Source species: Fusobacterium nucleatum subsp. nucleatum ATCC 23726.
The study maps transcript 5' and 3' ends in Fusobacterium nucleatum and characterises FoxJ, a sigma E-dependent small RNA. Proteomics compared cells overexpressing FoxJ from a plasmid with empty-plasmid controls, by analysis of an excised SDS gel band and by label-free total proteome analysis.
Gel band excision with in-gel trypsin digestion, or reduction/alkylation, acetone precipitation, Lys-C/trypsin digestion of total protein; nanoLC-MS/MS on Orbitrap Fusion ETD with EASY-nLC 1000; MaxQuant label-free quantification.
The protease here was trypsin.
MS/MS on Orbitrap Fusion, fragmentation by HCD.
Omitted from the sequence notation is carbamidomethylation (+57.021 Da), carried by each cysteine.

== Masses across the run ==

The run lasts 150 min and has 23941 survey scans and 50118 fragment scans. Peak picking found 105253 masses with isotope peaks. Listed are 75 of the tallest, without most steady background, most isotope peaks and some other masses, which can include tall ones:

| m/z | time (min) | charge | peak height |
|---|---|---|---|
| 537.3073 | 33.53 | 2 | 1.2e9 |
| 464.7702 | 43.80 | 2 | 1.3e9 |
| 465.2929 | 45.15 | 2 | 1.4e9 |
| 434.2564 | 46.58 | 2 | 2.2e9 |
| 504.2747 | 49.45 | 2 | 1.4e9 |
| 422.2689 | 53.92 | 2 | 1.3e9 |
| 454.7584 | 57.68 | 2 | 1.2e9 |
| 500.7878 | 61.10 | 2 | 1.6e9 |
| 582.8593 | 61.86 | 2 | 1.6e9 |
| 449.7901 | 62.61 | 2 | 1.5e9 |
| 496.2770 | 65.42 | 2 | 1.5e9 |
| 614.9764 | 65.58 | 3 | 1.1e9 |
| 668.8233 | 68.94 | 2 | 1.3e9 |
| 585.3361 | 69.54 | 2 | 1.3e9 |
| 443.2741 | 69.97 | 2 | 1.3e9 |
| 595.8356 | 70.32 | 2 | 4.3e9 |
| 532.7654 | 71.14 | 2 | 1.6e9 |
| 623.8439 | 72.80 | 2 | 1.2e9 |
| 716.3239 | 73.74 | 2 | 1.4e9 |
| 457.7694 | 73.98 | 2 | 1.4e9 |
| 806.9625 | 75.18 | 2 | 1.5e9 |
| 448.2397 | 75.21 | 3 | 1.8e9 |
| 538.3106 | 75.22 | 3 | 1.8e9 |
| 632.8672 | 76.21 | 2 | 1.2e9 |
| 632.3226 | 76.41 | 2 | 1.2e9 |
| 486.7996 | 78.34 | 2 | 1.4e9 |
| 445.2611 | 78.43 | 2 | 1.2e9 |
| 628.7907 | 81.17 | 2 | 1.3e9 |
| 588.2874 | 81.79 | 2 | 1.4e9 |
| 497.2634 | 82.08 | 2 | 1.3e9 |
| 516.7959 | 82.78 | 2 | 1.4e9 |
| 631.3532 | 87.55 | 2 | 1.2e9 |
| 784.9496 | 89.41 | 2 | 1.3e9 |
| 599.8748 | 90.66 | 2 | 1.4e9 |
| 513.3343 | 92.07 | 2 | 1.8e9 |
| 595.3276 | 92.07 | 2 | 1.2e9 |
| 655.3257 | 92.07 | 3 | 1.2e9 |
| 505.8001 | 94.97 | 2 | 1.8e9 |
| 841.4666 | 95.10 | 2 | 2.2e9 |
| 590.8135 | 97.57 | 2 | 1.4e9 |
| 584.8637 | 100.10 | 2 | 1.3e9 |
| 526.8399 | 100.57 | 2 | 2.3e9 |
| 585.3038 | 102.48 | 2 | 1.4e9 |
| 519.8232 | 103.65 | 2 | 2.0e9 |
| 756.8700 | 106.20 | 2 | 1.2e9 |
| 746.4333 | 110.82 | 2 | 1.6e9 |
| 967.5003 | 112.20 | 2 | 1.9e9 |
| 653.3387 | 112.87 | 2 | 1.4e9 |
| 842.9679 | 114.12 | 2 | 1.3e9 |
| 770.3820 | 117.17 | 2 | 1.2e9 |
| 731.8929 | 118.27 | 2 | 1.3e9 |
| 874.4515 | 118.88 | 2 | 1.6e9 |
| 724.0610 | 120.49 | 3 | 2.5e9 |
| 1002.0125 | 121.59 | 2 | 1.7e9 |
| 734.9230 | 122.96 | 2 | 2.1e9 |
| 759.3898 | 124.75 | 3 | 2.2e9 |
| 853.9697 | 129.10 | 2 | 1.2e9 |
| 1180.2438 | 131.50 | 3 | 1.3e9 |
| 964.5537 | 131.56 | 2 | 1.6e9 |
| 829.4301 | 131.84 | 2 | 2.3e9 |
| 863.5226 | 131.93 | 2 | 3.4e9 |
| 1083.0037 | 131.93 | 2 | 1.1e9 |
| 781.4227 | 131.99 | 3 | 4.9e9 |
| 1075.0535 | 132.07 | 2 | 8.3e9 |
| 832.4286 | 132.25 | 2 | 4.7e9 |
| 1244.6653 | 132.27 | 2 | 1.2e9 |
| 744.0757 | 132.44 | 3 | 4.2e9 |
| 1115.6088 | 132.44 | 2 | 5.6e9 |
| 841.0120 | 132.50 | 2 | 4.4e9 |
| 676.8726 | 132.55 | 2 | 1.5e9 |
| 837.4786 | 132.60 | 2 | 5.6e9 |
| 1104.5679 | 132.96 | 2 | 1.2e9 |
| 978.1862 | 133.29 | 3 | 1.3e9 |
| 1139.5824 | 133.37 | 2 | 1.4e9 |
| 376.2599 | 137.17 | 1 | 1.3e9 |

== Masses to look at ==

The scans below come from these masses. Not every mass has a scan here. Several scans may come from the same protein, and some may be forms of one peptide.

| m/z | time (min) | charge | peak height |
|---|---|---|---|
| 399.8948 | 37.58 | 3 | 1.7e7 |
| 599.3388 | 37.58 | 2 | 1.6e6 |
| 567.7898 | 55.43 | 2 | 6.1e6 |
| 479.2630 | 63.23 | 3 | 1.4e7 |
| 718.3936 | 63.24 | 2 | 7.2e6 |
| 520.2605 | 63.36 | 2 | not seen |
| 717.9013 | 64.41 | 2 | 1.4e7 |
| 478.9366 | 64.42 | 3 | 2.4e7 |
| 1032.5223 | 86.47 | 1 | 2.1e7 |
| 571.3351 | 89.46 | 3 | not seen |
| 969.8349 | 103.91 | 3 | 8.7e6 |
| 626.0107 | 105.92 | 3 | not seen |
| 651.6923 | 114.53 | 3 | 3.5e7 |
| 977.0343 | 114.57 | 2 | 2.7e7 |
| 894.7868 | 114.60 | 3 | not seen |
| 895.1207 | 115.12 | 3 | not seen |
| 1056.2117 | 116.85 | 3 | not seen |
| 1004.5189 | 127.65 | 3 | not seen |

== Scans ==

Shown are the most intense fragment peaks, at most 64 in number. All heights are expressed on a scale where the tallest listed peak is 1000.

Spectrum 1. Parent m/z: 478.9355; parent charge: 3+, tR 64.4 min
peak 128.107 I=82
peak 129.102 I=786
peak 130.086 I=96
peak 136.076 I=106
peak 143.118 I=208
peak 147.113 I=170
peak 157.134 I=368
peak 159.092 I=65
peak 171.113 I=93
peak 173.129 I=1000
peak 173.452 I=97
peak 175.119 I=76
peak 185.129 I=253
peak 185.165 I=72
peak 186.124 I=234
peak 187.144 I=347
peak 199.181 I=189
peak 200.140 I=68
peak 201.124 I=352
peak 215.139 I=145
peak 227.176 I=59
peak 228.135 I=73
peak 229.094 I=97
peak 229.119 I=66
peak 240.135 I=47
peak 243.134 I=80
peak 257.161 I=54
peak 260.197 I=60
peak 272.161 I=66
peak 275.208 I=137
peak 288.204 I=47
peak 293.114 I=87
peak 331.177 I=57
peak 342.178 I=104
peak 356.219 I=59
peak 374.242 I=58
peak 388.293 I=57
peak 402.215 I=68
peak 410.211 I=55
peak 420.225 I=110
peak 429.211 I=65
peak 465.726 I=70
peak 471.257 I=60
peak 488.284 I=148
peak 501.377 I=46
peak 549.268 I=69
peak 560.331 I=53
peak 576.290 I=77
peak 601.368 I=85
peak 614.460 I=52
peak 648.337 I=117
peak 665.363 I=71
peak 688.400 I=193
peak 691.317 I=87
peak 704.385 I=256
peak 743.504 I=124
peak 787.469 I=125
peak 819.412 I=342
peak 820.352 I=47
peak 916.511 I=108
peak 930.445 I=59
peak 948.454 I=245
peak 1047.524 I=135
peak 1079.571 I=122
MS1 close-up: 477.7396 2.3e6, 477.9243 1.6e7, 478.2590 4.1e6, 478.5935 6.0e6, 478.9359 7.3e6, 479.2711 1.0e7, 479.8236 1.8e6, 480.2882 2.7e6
Sequence: VAGKYEVSLNNIK
Assignment confidence: 0.99
From: Fe(3+) ions import ATP-binding protein FbpC (fbpC, Q8RGC8)
Interpreted peaks: y1 147.113, y2 260.197, y3 374.242, y4 488.284, y5 601.368, y6 688.400, y7 787.469, y8 916.511, y9 1079.571, b2 171.113, b3 228.135, b6 648.337, y1-H2O 129.102, y1-NH3 130.086, y4-NH3 471.257, a2 143.118, a3 200.140, AGK internal 257.161, LNN internal 342.178, AGKY internal 420.225, SLNN internal 429.211, imm(Y) 136.076
Looks chimeric with: TLEIIIKK/2 at m/z 479.32, with b2 215.139, y2 275.208, y3 388.293, y4 501.377, y5 614.460, y6 743.504

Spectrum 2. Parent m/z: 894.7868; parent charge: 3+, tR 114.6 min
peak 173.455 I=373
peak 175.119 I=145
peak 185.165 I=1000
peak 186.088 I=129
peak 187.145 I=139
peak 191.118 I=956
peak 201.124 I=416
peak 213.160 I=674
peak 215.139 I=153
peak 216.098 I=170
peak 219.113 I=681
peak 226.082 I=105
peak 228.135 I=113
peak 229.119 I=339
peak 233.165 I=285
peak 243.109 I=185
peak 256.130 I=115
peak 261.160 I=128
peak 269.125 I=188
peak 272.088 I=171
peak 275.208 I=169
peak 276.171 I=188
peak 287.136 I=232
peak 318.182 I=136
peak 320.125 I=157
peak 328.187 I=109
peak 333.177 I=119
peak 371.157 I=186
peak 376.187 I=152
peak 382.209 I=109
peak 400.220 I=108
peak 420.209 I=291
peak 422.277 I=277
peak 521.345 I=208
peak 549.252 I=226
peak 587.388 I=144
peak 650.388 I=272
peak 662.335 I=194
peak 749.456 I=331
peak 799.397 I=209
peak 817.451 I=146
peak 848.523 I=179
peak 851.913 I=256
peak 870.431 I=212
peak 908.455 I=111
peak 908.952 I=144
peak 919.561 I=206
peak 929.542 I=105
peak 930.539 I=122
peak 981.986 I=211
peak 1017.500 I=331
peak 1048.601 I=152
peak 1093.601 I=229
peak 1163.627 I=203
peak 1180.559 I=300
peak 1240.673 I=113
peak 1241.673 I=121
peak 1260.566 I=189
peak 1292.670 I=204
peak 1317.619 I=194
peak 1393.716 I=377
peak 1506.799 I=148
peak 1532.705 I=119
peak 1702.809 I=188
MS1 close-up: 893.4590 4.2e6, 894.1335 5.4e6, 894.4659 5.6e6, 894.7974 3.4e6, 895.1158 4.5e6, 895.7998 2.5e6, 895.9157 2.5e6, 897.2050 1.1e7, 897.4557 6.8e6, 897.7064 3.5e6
Sequence: AFIDSSVFLGLNTHYFAHLESGEK
Assignment confidence: 0.90
From: Fe(3+) ions import ATP-binding protein FbpC (fbpC, Q8RGC8)
Interpreted peaks: y3 333.177, y4 420.209, y5 549.252, y6 662.335, y7 799.397, y8 870.431, y9 1017.500, y10 1180.559, y11 1317.619, y13 1532.705, y15 1702.809, y15++ 851.913, y16++ 908.455, y17++ 981.986, b2 219.113, a2 191.118, FLG internal 318.182, FID internal 376.187, y16++ iso1 908.952

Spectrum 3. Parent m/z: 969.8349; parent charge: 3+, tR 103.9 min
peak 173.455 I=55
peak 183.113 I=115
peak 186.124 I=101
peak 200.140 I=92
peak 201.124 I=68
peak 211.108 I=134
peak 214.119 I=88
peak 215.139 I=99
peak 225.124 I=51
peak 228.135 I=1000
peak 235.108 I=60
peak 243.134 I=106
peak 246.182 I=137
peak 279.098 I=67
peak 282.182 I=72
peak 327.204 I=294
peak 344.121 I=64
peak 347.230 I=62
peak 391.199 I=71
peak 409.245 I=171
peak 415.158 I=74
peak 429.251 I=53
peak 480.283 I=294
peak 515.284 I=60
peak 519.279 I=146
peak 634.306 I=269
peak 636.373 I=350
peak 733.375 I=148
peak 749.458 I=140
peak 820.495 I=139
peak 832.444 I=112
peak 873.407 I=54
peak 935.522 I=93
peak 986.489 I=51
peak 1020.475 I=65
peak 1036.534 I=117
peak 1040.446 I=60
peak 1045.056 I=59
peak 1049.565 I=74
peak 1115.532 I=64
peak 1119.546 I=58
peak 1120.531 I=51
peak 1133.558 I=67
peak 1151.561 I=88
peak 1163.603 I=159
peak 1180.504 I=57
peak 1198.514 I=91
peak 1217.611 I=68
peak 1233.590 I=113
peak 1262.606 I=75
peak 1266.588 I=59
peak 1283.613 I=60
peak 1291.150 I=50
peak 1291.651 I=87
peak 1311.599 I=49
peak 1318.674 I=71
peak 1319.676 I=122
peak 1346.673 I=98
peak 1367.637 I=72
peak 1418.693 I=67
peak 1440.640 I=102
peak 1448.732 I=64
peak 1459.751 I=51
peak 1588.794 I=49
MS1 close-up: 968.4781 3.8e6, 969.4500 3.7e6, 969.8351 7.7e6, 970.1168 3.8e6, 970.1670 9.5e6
Sequence: INVFTEDGSRNILEGVNNDAIGVAYVK
Assignment confidence: 0.99
From: Fe(3+) ions import ATP-binding protein FbpC (fbpC, Q8RGC8)
Interpreted peaks: y2 246.182, y3 409.245, y4 480.283, y6 636.373, y7 749.458, y8 820.495, y9 935.522, y10 1049.565, y11 1163.603, y14 1448.732, y20++ 1045.056, y23++ 1217.611, y24++ 1291.150, b2 228.135, b3 327.204, b10 1119.546, b11 1233.590, b12 1346.673, b13 1459.751, b14 1588.794, b2-NH3 211.108, a2 200.140, a12 1318.674, NV-CO internal 186.124, NV internal 214.119, LE-CO internal 215.139, LE-H2O internal 225.124, AY internal 235.108, LE internal 243.134, NND internal 344.121, GVAY internal 391.199, NNDA internal 415.158, y24++ iso1 1291.651

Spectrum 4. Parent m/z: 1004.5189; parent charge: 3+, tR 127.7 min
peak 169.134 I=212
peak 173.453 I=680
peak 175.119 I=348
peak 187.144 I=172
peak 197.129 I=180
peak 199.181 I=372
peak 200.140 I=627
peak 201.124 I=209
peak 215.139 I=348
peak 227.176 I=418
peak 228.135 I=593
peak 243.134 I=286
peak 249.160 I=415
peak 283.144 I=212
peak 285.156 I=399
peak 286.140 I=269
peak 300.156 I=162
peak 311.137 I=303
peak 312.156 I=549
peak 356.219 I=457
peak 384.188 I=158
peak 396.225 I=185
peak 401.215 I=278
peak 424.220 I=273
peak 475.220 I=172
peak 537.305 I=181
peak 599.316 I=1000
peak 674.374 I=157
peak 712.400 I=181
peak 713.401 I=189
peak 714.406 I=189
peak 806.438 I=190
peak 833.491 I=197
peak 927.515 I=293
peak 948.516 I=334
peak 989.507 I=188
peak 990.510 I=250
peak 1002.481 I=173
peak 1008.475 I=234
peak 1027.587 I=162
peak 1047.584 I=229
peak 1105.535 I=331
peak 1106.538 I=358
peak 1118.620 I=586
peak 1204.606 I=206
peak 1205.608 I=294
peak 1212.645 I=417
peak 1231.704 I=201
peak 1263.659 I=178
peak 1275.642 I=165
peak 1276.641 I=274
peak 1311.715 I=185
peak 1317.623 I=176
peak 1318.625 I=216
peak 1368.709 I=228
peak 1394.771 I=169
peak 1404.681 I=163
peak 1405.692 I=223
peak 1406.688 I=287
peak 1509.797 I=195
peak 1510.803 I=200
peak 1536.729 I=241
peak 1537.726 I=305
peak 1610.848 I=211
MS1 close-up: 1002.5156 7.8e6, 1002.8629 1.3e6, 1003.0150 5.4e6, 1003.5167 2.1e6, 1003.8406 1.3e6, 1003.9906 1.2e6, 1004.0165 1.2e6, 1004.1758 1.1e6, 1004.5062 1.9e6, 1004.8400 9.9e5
Sequence: NIGMVFQNYAIFPHLTVEQNVEFGLK isolated at M+3
Assignment confidence: 0.50
From: Fe(3+) ions import ATP-binding protein FbpC (fbpC, Q8RGC8), if the peptide is right
Interpreted peaks: y7 806.438, y11 1263.659, y14 1610.848, b2 228.135, b3 285.156, a2 200.140

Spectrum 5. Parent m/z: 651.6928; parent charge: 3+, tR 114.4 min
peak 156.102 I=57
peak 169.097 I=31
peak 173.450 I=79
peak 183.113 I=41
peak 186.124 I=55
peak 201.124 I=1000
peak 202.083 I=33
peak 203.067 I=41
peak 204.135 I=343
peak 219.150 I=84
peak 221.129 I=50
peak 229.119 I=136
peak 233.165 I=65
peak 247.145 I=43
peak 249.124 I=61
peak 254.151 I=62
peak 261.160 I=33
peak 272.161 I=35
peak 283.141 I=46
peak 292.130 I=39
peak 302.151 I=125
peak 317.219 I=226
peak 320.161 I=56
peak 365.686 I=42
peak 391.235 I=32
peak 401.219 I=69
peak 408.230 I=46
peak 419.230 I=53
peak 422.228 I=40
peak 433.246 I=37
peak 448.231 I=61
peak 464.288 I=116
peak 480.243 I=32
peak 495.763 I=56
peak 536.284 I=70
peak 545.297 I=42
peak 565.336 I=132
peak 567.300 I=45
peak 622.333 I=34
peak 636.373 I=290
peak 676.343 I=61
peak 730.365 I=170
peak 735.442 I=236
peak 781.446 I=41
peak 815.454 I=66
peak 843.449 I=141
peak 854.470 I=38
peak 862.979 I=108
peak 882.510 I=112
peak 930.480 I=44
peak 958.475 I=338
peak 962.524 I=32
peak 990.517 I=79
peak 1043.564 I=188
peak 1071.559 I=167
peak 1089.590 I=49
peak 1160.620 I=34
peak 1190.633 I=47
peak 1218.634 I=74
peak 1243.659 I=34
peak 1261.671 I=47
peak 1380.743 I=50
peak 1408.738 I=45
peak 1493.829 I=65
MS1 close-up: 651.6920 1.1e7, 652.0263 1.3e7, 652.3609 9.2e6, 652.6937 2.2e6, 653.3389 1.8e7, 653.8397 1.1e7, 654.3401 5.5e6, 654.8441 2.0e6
Sequence: DIYQRPANLFVATFIGK
Assignment confidence: 0.99
From: Fe(3+) ions import ATP-binding protein FbpC (fbpC, Q8RGC8)
Interpreted peaks: y2 204.135, y3 317.219, y4 464.288, y5 565.336, y6 636.373, y7 735.442, y8 882.510, y14++ 781.446, y15++ 862.979, b2 229.119, b5 676.343, b8 958.475, b9 1071.559, b9++ 536.284, b10 1218.634, y2-H2O 186.124, y8-NH3++ 433.246, y15-NH3++ 854.470, a2 201.124, a8 930.480, a9 1043.564, a10 1190.633, PA internal 169.097, FV-CO internal 219.150, TF-CO internal 221.129, LF-CO internal 233.165, FV internal 247.145, TF internal 249.124, VAT-H2O internal 254.151, LF internal 261.160, VAT internal 272.161, PAN internal 283.141, YQ internal 292.130, ATF-H2O internal 302.151, ATF internal 320.161, FVAT internal 419.230, YQR internal 448.231

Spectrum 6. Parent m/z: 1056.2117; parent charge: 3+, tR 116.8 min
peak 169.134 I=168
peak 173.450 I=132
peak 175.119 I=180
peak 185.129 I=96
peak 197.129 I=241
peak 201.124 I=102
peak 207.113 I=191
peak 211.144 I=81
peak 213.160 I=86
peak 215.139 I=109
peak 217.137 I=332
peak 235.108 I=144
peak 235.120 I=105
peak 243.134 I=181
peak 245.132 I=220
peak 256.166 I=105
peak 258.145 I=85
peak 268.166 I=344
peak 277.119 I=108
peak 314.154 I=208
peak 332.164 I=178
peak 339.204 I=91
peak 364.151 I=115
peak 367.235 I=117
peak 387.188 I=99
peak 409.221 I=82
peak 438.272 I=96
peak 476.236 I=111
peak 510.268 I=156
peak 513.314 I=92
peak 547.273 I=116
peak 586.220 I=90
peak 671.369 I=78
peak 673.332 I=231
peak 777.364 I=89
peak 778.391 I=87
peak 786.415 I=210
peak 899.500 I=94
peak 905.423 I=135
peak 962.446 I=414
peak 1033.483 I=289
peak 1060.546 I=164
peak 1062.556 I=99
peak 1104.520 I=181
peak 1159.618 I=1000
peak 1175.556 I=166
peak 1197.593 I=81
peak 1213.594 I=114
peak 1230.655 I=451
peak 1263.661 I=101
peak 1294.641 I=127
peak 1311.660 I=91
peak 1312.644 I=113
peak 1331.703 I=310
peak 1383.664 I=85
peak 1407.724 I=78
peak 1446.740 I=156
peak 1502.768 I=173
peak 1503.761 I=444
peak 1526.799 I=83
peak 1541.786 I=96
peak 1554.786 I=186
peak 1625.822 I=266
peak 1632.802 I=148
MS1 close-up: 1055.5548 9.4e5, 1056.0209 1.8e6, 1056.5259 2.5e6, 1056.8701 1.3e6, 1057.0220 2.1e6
Sequence: ELVSALEEHFGVTAAAPVAVAAAGGATEAAEEK
Assignment confidence: 0.90
From: Large ribosomal subunit protein bL12 (rplL, Q8RHI5)
Interpreted peaks: y4 476.236, y5 547.273, y7 777.364, y9 905.423, y10 962.446, y11 1033.483, y12 1104.520, y13 1175.556, y15++ 673.332, y17 1541.786, b2 243.134, b12 1311.660, b15 1554.786, b16 1625.822, y2-H2O 258.145, y3-H2O 387.188, a2 215.139, APV internal 268.166, AAPV internal 339.204, PVAV internal 367.235, PVAVA internal 438.272

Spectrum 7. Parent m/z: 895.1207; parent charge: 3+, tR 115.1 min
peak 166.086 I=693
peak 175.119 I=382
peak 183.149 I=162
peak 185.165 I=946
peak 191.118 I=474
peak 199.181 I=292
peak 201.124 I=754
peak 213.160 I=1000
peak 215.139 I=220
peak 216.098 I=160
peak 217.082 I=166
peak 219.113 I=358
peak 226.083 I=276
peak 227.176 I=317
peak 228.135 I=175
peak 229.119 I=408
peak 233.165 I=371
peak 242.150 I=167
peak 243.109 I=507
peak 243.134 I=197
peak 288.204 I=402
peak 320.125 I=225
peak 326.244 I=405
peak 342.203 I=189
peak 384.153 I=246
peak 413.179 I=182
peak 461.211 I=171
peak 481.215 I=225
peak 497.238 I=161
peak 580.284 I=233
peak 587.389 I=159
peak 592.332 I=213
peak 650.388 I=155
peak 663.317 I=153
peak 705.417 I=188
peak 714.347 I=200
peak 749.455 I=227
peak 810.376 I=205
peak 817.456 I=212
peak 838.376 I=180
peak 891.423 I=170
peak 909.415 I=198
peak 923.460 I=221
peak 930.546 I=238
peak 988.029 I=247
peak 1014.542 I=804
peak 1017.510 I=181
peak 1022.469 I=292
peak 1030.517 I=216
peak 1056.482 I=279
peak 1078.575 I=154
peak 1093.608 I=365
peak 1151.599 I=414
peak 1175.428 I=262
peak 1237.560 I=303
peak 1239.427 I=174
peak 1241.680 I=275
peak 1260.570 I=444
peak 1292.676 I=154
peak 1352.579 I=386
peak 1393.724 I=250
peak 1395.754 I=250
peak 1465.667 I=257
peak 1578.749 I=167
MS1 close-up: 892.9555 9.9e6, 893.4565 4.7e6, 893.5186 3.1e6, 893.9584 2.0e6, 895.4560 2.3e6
Sequence: AFIDSSVFLGLNTHYFAHLESGEK isolated at M+1
Assignment confidence: 0.55
From: Fe(3+) ions import ATP-binding protein FbpC (fbpC, Q8RGC8), if the peptide is right
Interpreted peaks: y9 1017.510, b2 219.113, a2 191.118

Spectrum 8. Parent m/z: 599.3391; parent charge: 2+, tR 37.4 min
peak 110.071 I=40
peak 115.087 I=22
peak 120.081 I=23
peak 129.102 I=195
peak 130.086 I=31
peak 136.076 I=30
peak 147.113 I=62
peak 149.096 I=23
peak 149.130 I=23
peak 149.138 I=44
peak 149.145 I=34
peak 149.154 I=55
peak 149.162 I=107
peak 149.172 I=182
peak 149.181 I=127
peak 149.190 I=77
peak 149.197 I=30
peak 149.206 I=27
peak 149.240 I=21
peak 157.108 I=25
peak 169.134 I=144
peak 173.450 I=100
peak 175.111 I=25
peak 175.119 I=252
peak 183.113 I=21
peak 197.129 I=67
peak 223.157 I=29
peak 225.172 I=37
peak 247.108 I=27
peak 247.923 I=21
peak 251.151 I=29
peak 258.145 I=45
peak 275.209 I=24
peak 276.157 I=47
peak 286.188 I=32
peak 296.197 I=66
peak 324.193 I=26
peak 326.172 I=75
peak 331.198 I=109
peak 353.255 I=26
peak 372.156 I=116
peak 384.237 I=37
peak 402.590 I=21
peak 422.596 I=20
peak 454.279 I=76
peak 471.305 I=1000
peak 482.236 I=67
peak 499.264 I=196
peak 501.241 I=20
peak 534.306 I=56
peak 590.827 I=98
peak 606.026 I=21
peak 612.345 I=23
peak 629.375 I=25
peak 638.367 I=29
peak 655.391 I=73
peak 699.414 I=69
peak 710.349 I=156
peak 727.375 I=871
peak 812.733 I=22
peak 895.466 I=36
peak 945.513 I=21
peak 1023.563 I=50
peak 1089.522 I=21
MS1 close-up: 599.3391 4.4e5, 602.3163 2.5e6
Sequence: RINDLDPAKR
Assignment confidence: 0.99
From: Fe(3+) ions import ATP-binding protein FbpC (fbpC, Q8RGC8)
Interpreted peaks: y1 175.119, y4 471.305, y6 699.414, b3 384.237, b4 499.264, b5 612.345, b6 727.375, b8 895.466, b9 1023.563, y1-H2O 157.108, y2-NH3 286.188, y4-NH3 454.279, b4-NH3 482.236, b6-NH3 710.349, parent-NH3++ 590.827, LDP internal 326.172

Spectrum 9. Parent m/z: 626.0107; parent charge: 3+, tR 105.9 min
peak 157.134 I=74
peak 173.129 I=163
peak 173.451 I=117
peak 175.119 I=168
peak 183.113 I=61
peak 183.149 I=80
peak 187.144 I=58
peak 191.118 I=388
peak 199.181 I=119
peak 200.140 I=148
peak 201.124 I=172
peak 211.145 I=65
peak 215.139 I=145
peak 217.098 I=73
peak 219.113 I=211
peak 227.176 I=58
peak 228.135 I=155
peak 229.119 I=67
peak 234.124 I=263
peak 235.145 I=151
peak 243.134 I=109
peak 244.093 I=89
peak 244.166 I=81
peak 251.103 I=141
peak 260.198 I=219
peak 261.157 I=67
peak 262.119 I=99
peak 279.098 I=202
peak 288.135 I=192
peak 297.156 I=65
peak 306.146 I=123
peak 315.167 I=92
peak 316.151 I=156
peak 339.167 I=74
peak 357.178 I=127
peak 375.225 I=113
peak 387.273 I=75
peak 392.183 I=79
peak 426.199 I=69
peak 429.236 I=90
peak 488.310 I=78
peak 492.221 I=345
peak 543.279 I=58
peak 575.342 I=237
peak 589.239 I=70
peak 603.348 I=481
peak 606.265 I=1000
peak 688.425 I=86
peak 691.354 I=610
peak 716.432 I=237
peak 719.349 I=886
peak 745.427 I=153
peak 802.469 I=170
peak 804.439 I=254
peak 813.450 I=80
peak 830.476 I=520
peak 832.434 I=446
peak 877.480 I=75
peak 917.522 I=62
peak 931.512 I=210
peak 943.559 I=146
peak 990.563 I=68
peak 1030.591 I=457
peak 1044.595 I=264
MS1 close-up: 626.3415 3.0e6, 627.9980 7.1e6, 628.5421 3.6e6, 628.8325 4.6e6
Sequence: RYGDNIIIENLSLDIK
Assignment confidence: 0.99
From: Fe(3+) ions import ATP-binding protein FbpC (fbpC, Q8RGC8)
Interpreted peaks: y2 260.198, y3 375.225, y4 488.310, y5 575.342, y6 688.425, y7 802.469, y8 931.512, y9 1044.595, b4 492.221, b5 606.265, b6 719.349, b7 832.434, b5-NH3 589.239, a6 691.354, a7 804.439, NLS-H2O internal 297.156, NLS internal 315.167, SLD internal 316.151, IEN-H2O internal 339.167, IEN internal 357.178, LSLD internal 429.236

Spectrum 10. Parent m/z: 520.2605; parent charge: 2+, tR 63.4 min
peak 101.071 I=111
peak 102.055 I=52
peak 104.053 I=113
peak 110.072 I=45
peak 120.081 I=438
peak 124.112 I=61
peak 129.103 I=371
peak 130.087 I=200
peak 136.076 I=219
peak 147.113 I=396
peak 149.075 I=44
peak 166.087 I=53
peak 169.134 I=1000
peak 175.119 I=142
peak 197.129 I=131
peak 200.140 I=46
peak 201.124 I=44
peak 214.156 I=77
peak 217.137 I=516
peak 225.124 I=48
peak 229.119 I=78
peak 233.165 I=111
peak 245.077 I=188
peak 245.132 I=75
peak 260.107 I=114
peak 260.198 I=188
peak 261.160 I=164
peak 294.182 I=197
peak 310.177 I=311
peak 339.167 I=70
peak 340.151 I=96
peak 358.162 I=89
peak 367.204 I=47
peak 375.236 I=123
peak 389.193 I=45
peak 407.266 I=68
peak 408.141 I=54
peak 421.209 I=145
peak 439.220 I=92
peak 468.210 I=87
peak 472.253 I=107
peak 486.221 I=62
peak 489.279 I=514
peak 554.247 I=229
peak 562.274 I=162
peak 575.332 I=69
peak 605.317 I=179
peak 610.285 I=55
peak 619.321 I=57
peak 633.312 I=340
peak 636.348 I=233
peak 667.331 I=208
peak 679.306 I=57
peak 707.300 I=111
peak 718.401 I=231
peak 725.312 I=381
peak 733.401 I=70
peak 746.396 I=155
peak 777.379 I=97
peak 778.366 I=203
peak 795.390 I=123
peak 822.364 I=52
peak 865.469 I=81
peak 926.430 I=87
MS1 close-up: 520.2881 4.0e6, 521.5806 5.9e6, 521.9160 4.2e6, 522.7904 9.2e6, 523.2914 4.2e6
Sequence: LMQIDEYK
Assignment confidence: 0.99
From: Fe(3+) ions import ATP-binding protein FbpC (fbpC, Q8RGC8)
Interpreted peaks: y1 147.113, y2 310.177, y3 439.220, y4 554.247, y5 667.331, y6 795.390, y7 926.430, b2 245.132, y1-H2O 129.103, y1-NH3 130.087, y3-H2O 421.209, y6-H2O 777.379, y6-NH3 778.366, y6-H2O++ 389.193, a2 217.137, IDE-H2O internal 340.151, IDE internal 358.162, DEY internal 408.141, QIDE internal 486.221, imm(Q) 101.071, imm(E) 102.055, imm(M) 104.053, imm(Y) 136.076

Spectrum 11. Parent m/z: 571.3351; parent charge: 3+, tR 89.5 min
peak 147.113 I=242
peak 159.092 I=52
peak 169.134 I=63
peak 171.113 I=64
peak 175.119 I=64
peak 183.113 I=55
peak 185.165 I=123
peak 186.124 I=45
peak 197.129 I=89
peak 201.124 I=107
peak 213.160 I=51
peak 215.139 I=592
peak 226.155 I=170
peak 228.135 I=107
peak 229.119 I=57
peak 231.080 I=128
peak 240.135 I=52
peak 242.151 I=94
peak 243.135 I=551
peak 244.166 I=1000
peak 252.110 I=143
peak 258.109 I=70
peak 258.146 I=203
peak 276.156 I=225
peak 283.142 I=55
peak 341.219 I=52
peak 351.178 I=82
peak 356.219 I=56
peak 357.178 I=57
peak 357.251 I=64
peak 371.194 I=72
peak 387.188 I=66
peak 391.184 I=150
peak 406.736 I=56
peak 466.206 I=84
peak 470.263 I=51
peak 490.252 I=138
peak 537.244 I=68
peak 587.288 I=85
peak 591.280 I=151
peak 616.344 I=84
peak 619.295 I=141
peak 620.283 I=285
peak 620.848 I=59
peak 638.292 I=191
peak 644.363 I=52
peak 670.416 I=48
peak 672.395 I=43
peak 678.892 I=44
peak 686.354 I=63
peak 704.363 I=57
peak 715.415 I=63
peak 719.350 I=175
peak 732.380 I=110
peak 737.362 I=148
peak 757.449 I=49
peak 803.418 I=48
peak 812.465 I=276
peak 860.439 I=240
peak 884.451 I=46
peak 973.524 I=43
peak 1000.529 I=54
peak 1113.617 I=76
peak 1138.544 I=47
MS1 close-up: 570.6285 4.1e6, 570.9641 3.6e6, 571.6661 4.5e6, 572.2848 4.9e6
Sequence: IEIVQESKIDSIIPK
Assignment confidence: 0.90
From: Fe(3+) ions import ATP-binding protein FbpC (fbpC, Q8RGC8)
Interpreted peaks: y1 147.113, y2 244.166, y3 357.251, y6 672.395, y12++ 678.892, b2 243.135, b3 356.219, y2-H2O 226.155, y11-NH3++ 620.848, a2 215.139, IVQ internal 341.219, VQE internal 357.178, EIVQ internal 470.263
Looks chimeric with: GGHVDATVLGALEVDEK/3 at m/z 570.63, with b3 252.110, y2 276.156, b4 351.178, y3 391.184, b5 466.206, y4 490.252, b6 537.244, y5 619.295, b7 638.292, y6 732.380, b8 737.362, y7 803.418, y8 860.439, y9 973.524

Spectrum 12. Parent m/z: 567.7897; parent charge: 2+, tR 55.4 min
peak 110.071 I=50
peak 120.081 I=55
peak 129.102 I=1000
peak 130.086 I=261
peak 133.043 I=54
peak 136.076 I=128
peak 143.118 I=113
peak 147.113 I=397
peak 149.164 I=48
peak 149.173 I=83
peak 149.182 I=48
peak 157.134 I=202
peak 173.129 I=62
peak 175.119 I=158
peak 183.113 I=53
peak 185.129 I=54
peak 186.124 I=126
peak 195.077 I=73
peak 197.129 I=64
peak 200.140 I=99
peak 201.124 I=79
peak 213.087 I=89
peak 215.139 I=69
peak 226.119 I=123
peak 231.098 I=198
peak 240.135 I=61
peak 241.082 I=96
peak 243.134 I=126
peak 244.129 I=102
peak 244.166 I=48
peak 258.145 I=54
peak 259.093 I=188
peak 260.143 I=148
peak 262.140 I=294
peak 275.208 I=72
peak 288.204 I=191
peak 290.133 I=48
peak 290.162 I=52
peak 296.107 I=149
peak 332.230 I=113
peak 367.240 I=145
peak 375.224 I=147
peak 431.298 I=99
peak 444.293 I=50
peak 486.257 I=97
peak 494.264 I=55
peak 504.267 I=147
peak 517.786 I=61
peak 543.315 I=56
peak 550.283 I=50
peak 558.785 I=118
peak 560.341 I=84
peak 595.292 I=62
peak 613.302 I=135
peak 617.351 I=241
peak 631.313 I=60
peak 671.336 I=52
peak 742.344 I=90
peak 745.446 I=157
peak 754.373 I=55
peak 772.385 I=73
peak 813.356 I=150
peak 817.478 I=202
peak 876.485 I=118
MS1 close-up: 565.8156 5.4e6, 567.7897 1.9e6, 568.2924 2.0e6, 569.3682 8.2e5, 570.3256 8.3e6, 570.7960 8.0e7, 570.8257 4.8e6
Sequence: EEMKIEIDK
Assignment confidence: 0.99
From: Fe(3+) ions import ATP-binding protein FbpC (fbpC, Q8RGC8)
Interpreted peaks: y1 147.113, y2 262.140, y3 375.224, y4 504.267, y5 617.351, y6 745.446, y7 876.485, b2 259.093, b5 631.313, y1-H2O 129.102, y1-NH3 130.086, y2-H2O 244.129, y4-H2O 486.257, y8-H2O++ 494.264, b2-H2O 241.082, b5-H2O 613.302, b6-H2O 742.344, a2 231.098, parent-H2O++ 558.785

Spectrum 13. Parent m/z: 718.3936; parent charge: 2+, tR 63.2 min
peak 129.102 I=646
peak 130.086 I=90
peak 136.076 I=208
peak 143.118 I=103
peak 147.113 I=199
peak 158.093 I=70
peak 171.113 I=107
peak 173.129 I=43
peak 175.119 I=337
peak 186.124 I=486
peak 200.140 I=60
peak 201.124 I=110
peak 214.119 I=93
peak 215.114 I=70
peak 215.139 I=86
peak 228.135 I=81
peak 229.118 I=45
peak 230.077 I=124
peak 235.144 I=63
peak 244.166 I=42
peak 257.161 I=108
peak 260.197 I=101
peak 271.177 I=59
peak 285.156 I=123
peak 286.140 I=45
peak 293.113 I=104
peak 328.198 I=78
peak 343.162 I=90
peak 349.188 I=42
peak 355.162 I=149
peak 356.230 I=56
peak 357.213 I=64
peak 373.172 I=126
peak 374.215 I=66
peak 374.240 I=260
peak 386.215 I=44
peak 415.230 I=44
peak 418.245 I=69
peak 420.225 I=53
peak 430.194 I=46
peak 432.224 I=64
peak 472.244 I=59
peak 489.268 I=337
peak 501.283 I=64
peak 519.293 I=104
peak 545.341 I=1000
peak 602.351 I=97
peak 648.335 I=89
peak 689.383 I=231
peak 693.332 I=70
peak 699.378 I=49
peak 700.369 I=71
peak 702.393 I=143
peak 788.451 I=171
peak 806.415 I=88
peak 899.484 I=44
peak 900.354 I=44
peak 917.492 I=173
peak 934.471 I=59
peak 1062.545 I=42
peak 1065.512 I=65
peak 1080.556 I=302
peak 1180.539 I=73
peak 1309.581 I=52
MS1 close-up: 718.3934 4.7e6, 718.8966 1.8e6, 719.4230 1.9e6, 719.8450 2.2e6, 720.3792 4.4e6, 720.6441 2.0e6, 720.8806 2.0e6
Relative to scan 1, the neutral mass is about 0.99 Da heavier. Recurring here: scan 1's b2, b3, b6, y1, y2 and y3. Moved by the same mass: that scan's y4 to 489.268, y5 to 602.351, y6 to 689.383, y7 to 788.451, y8 to 917.492.
Sequence: VAGKYEVSLN(+0.98)NIK
Assignment confidence: 0.99
From: Fe(3+) ions import ATP-binding protein FbpC (fbpC, Q8RGC8)
Interpreted peaks: y1 147.113, y2 260.197, y3 374.240, y4 489.268, y5 602.351, y6 689.383, y7 788.451, y8 917.492, y9 1080.556, b2 171.113, b3 228.135, b4 356.230, b5 519.293, b6 648.335, b10 1062.545, y1-H2O 129.102, y1-NH3 130.086, y3-NH3 357.213, y4-NH3 472.244, y7-NH3++ 386.215, y8-H2O 899.484, b5-H2O 501.283, a2 143.118, a3 200.140, AGK internal 257.161, LN(+0.98)N internal 343.162, GKY internal 349.188, AGKY internal 420.225, SLN(+0.98)N internal 430.194, imm(Y) 136.076

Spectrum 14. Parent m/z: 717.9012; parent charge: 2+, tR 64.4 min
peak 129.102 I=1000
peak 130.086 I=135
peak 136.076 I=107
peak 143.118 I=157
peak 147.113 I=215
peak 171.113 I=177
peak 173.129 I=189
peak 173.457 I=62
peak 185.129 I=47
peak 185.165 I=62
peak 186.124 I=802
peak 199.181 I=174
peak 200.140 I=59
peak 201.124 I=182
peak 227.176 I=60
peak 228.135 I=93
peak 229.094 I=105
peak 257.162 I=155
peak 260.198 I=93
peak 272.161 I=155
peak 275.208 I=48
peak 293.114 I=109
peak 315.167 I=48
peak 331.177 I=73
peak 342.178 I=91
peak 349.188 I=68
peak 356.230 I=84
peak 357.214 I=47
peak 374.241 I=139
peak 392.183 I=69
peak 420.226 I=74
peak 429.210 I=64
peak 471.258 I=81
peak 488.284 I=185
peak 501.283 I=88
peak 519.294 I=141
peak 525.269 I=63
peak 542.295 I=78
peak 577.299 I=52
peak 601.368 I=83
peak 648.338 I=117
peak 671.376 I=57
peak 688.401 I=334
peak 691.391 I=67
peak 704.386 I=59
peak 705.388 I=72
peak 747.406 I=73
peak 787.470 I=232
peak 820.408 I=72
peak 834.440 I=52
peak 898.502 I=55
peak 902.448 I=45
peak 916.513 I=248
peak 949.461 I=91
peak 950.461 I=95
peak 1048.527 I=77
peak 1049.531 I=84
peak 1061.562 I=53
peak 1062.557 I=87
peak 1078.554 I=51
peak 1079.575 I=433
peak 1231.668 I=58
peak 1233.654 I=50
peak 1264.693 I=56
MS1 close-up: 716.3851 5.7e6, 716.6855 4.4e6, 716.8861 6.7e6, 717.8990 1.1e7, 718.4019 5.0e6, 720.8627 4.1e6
The same neutral mass as scan 1, in a different charge state and at about the same time. Shared peaks include scan 1's y2, y3, y4, y5, y6, y7, y8 and y9.
Sequence: VAGKYEVSLNNIK
Assignment confidence: 0.99
From: Fe(3+) ions import ATP-binding protein FbpC (fbpC, Q8RGC8)
Interpreted peaks: y1 147.113, y2 260.198, y3 374.241, y4 488.284, y5 601.368, y6 688.401, y7 787.470, y8 916.513, y9 1079.575, y11 1264.693, b2 171.113, b3 228.135, b4 356.230, b5 519.294, b6 648.338, b7 747.406, b8 834.440, b10 1061.562, y1-H2O 129.102, y1-NH3 130.086, y3-NH3 357.214, y4-NH3 471.258, y6-NH3 671.376, y8-H2O 898.502, y9-NH3 1062.557, b5-H2O 501.283, a2 143.118, a3 200.140, SL-CO internal 173.129, GK internal 186.124, SL internal 201.124, NN internal 229.094, AGK internal 257.162, YE internal 293.114, SLN internal 315.167, LNN internal 342.178, GKY internal 349.188, YEV internal 392.183, AGKY internal 420.226, SLNN internal 429.210, imm(Y) 136.076

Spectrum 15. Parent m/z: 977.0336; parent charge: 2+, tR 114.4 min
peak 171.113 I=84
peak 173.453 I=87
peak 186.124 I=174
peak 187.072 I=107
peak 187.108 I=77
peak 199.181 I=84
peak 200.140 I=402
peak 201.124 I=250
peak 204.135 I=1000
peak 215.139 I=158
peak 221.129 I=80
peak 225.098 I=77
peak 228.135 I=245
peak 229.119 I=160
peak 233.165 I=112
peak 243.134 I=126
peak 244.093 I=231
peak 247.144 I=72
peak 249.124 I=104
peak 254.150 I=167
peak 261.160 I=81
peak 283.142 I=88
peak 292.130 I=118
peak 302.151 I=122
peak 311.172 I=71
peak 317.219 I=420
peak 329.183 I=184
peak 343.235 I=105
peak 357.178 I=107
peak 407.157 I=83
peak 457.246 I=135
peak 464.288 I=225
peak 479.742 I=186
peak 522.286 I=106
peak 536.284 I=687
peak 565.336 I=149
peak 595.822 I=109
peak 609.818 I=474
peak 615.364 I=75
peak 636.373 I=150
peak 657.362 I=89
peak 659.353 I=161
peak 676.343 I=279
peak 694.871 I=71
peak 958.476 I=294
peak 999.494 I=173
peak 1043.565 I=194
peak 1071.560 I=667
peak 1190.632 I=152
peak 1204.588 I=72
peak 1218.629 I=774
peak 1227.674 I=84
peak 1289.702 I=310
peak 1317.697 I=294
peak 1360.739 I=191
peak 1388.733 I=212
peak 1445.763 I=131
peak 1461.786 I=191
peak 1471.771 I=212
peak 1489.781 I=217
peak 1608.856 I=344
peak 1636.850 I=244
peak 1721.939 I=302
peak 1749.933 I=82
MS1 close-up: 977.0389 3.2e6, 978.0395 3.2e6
Same neutral mass as scan 5, at another charge and at about the same time. Shared peaks include that scan's b9, b9++, b10, y2, y3, y4, y5 and y6.
Sequence: DIYQRPANLFVATFIGK
Assignment confidence: 0.99
From: Fe(3+) ions import ATP-binding protein FbpC (fbpC, Q8RGC8)
Interpreted peaks: y2 204.135, y3 317.219, y4 464.288, y5 565.336, y6 636.373, b2 229.119, b5 676.343, b8 958.476, b8++ 479.742, b9 1071.560, b9++ 536.284, b10 1218.629, b10++ 609.818, b11 1317.697, b11++ 659.353, b12 1388.733, b12++ 694.871, b13 1489.781, b14 1636.850, b15 1749.933, y2-H2O 186.124, y2-NH3 187.108, b13-H2O 1471.771, a2 201.124, a9 1043.565, a10 1190.632, a11 1289.702, a12 1360.739, a13 1461.786, a14 1608.856, a15 1721.939, VA internal 171.113, NL-CO internal 200.140, TF-CO internal 221.129, NL internal 228.135, LF-CO internal 233.165, FV internal 247.144, TF internal 249.124, LF internal 261.160, PAN internal 283.142, YQ internal 292.130

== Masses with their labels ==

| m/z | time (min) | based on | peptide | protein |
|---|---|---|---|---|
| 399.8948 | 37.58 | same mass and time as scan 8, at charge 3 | RINDLDPAKR | fbpC |
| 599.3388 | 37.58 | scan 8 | RINDLDPAKR | fbpC |
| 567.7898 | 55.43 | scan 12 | EEMKIEIDK | fbpC |
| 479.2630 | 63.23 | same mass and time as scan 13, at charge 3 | VAGKYEVSLN(+0.98)NIK | fbpC |
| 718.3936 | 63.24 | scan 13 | VAGKYEVSLN(+0.98)NIK | fbpC |
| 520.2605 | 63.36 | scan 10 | LMQIDEYK | fbpC |
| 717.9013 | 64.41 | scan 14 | VAGKYEVSLNNIK | fbpC |
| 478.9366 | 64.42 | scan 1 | VAGKYEVSLNNIK | fbpC |
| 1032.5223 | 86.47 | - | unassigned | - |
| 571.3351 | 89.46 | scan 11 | IEIVQESKIDSIIPK | fbpC |
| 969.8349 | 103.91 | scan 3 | INVFTEDGSRNILEGVNNDAIGVAYVK | fbpC |
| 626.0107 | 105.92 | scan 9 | RYGDNIIIENLSLDIK | fbpC |
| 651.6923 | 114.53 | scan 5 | DIYQRPANLFVATFIGK | fbpC |
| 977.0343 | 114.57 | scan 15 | DIYQRPANLFVATFIGK | fbpC |
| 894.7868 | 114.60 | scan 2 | AFIDSSVFLGLNTHYFAHLESGEK | fbpC |
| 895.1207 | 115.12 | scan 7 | AFIDSSVFLGLNTHYFAHLESGEK isolated at M+1 (uncertain) | fbpC, if the peptide is right |
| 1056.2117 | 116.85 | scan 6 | ELVSALEEHFGVTAAAPVAVAAAGGATEAAEEK | rplL |
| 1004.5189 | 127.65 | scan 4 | NIGMVFQNYAIFPHLTVEQNVEFGLK isolated at M+3 (uncertain) | fbpC, if the peptide is right |

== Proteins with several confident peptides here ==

- Scans 1, 2, 3, 5, 8, 9, 10, 11, 12, 13, 14 and 15: 9 peptides of Fe(3+) ions import ATP-binding protein FbpC (fbpC, Q8RGC8). These scans cover residues 13-28, 67-76, 109-117, 121-128, 221-237, 252-264, 294-332 and 345-371 of its 371 residues. Scans 4 and 7 may belong here too.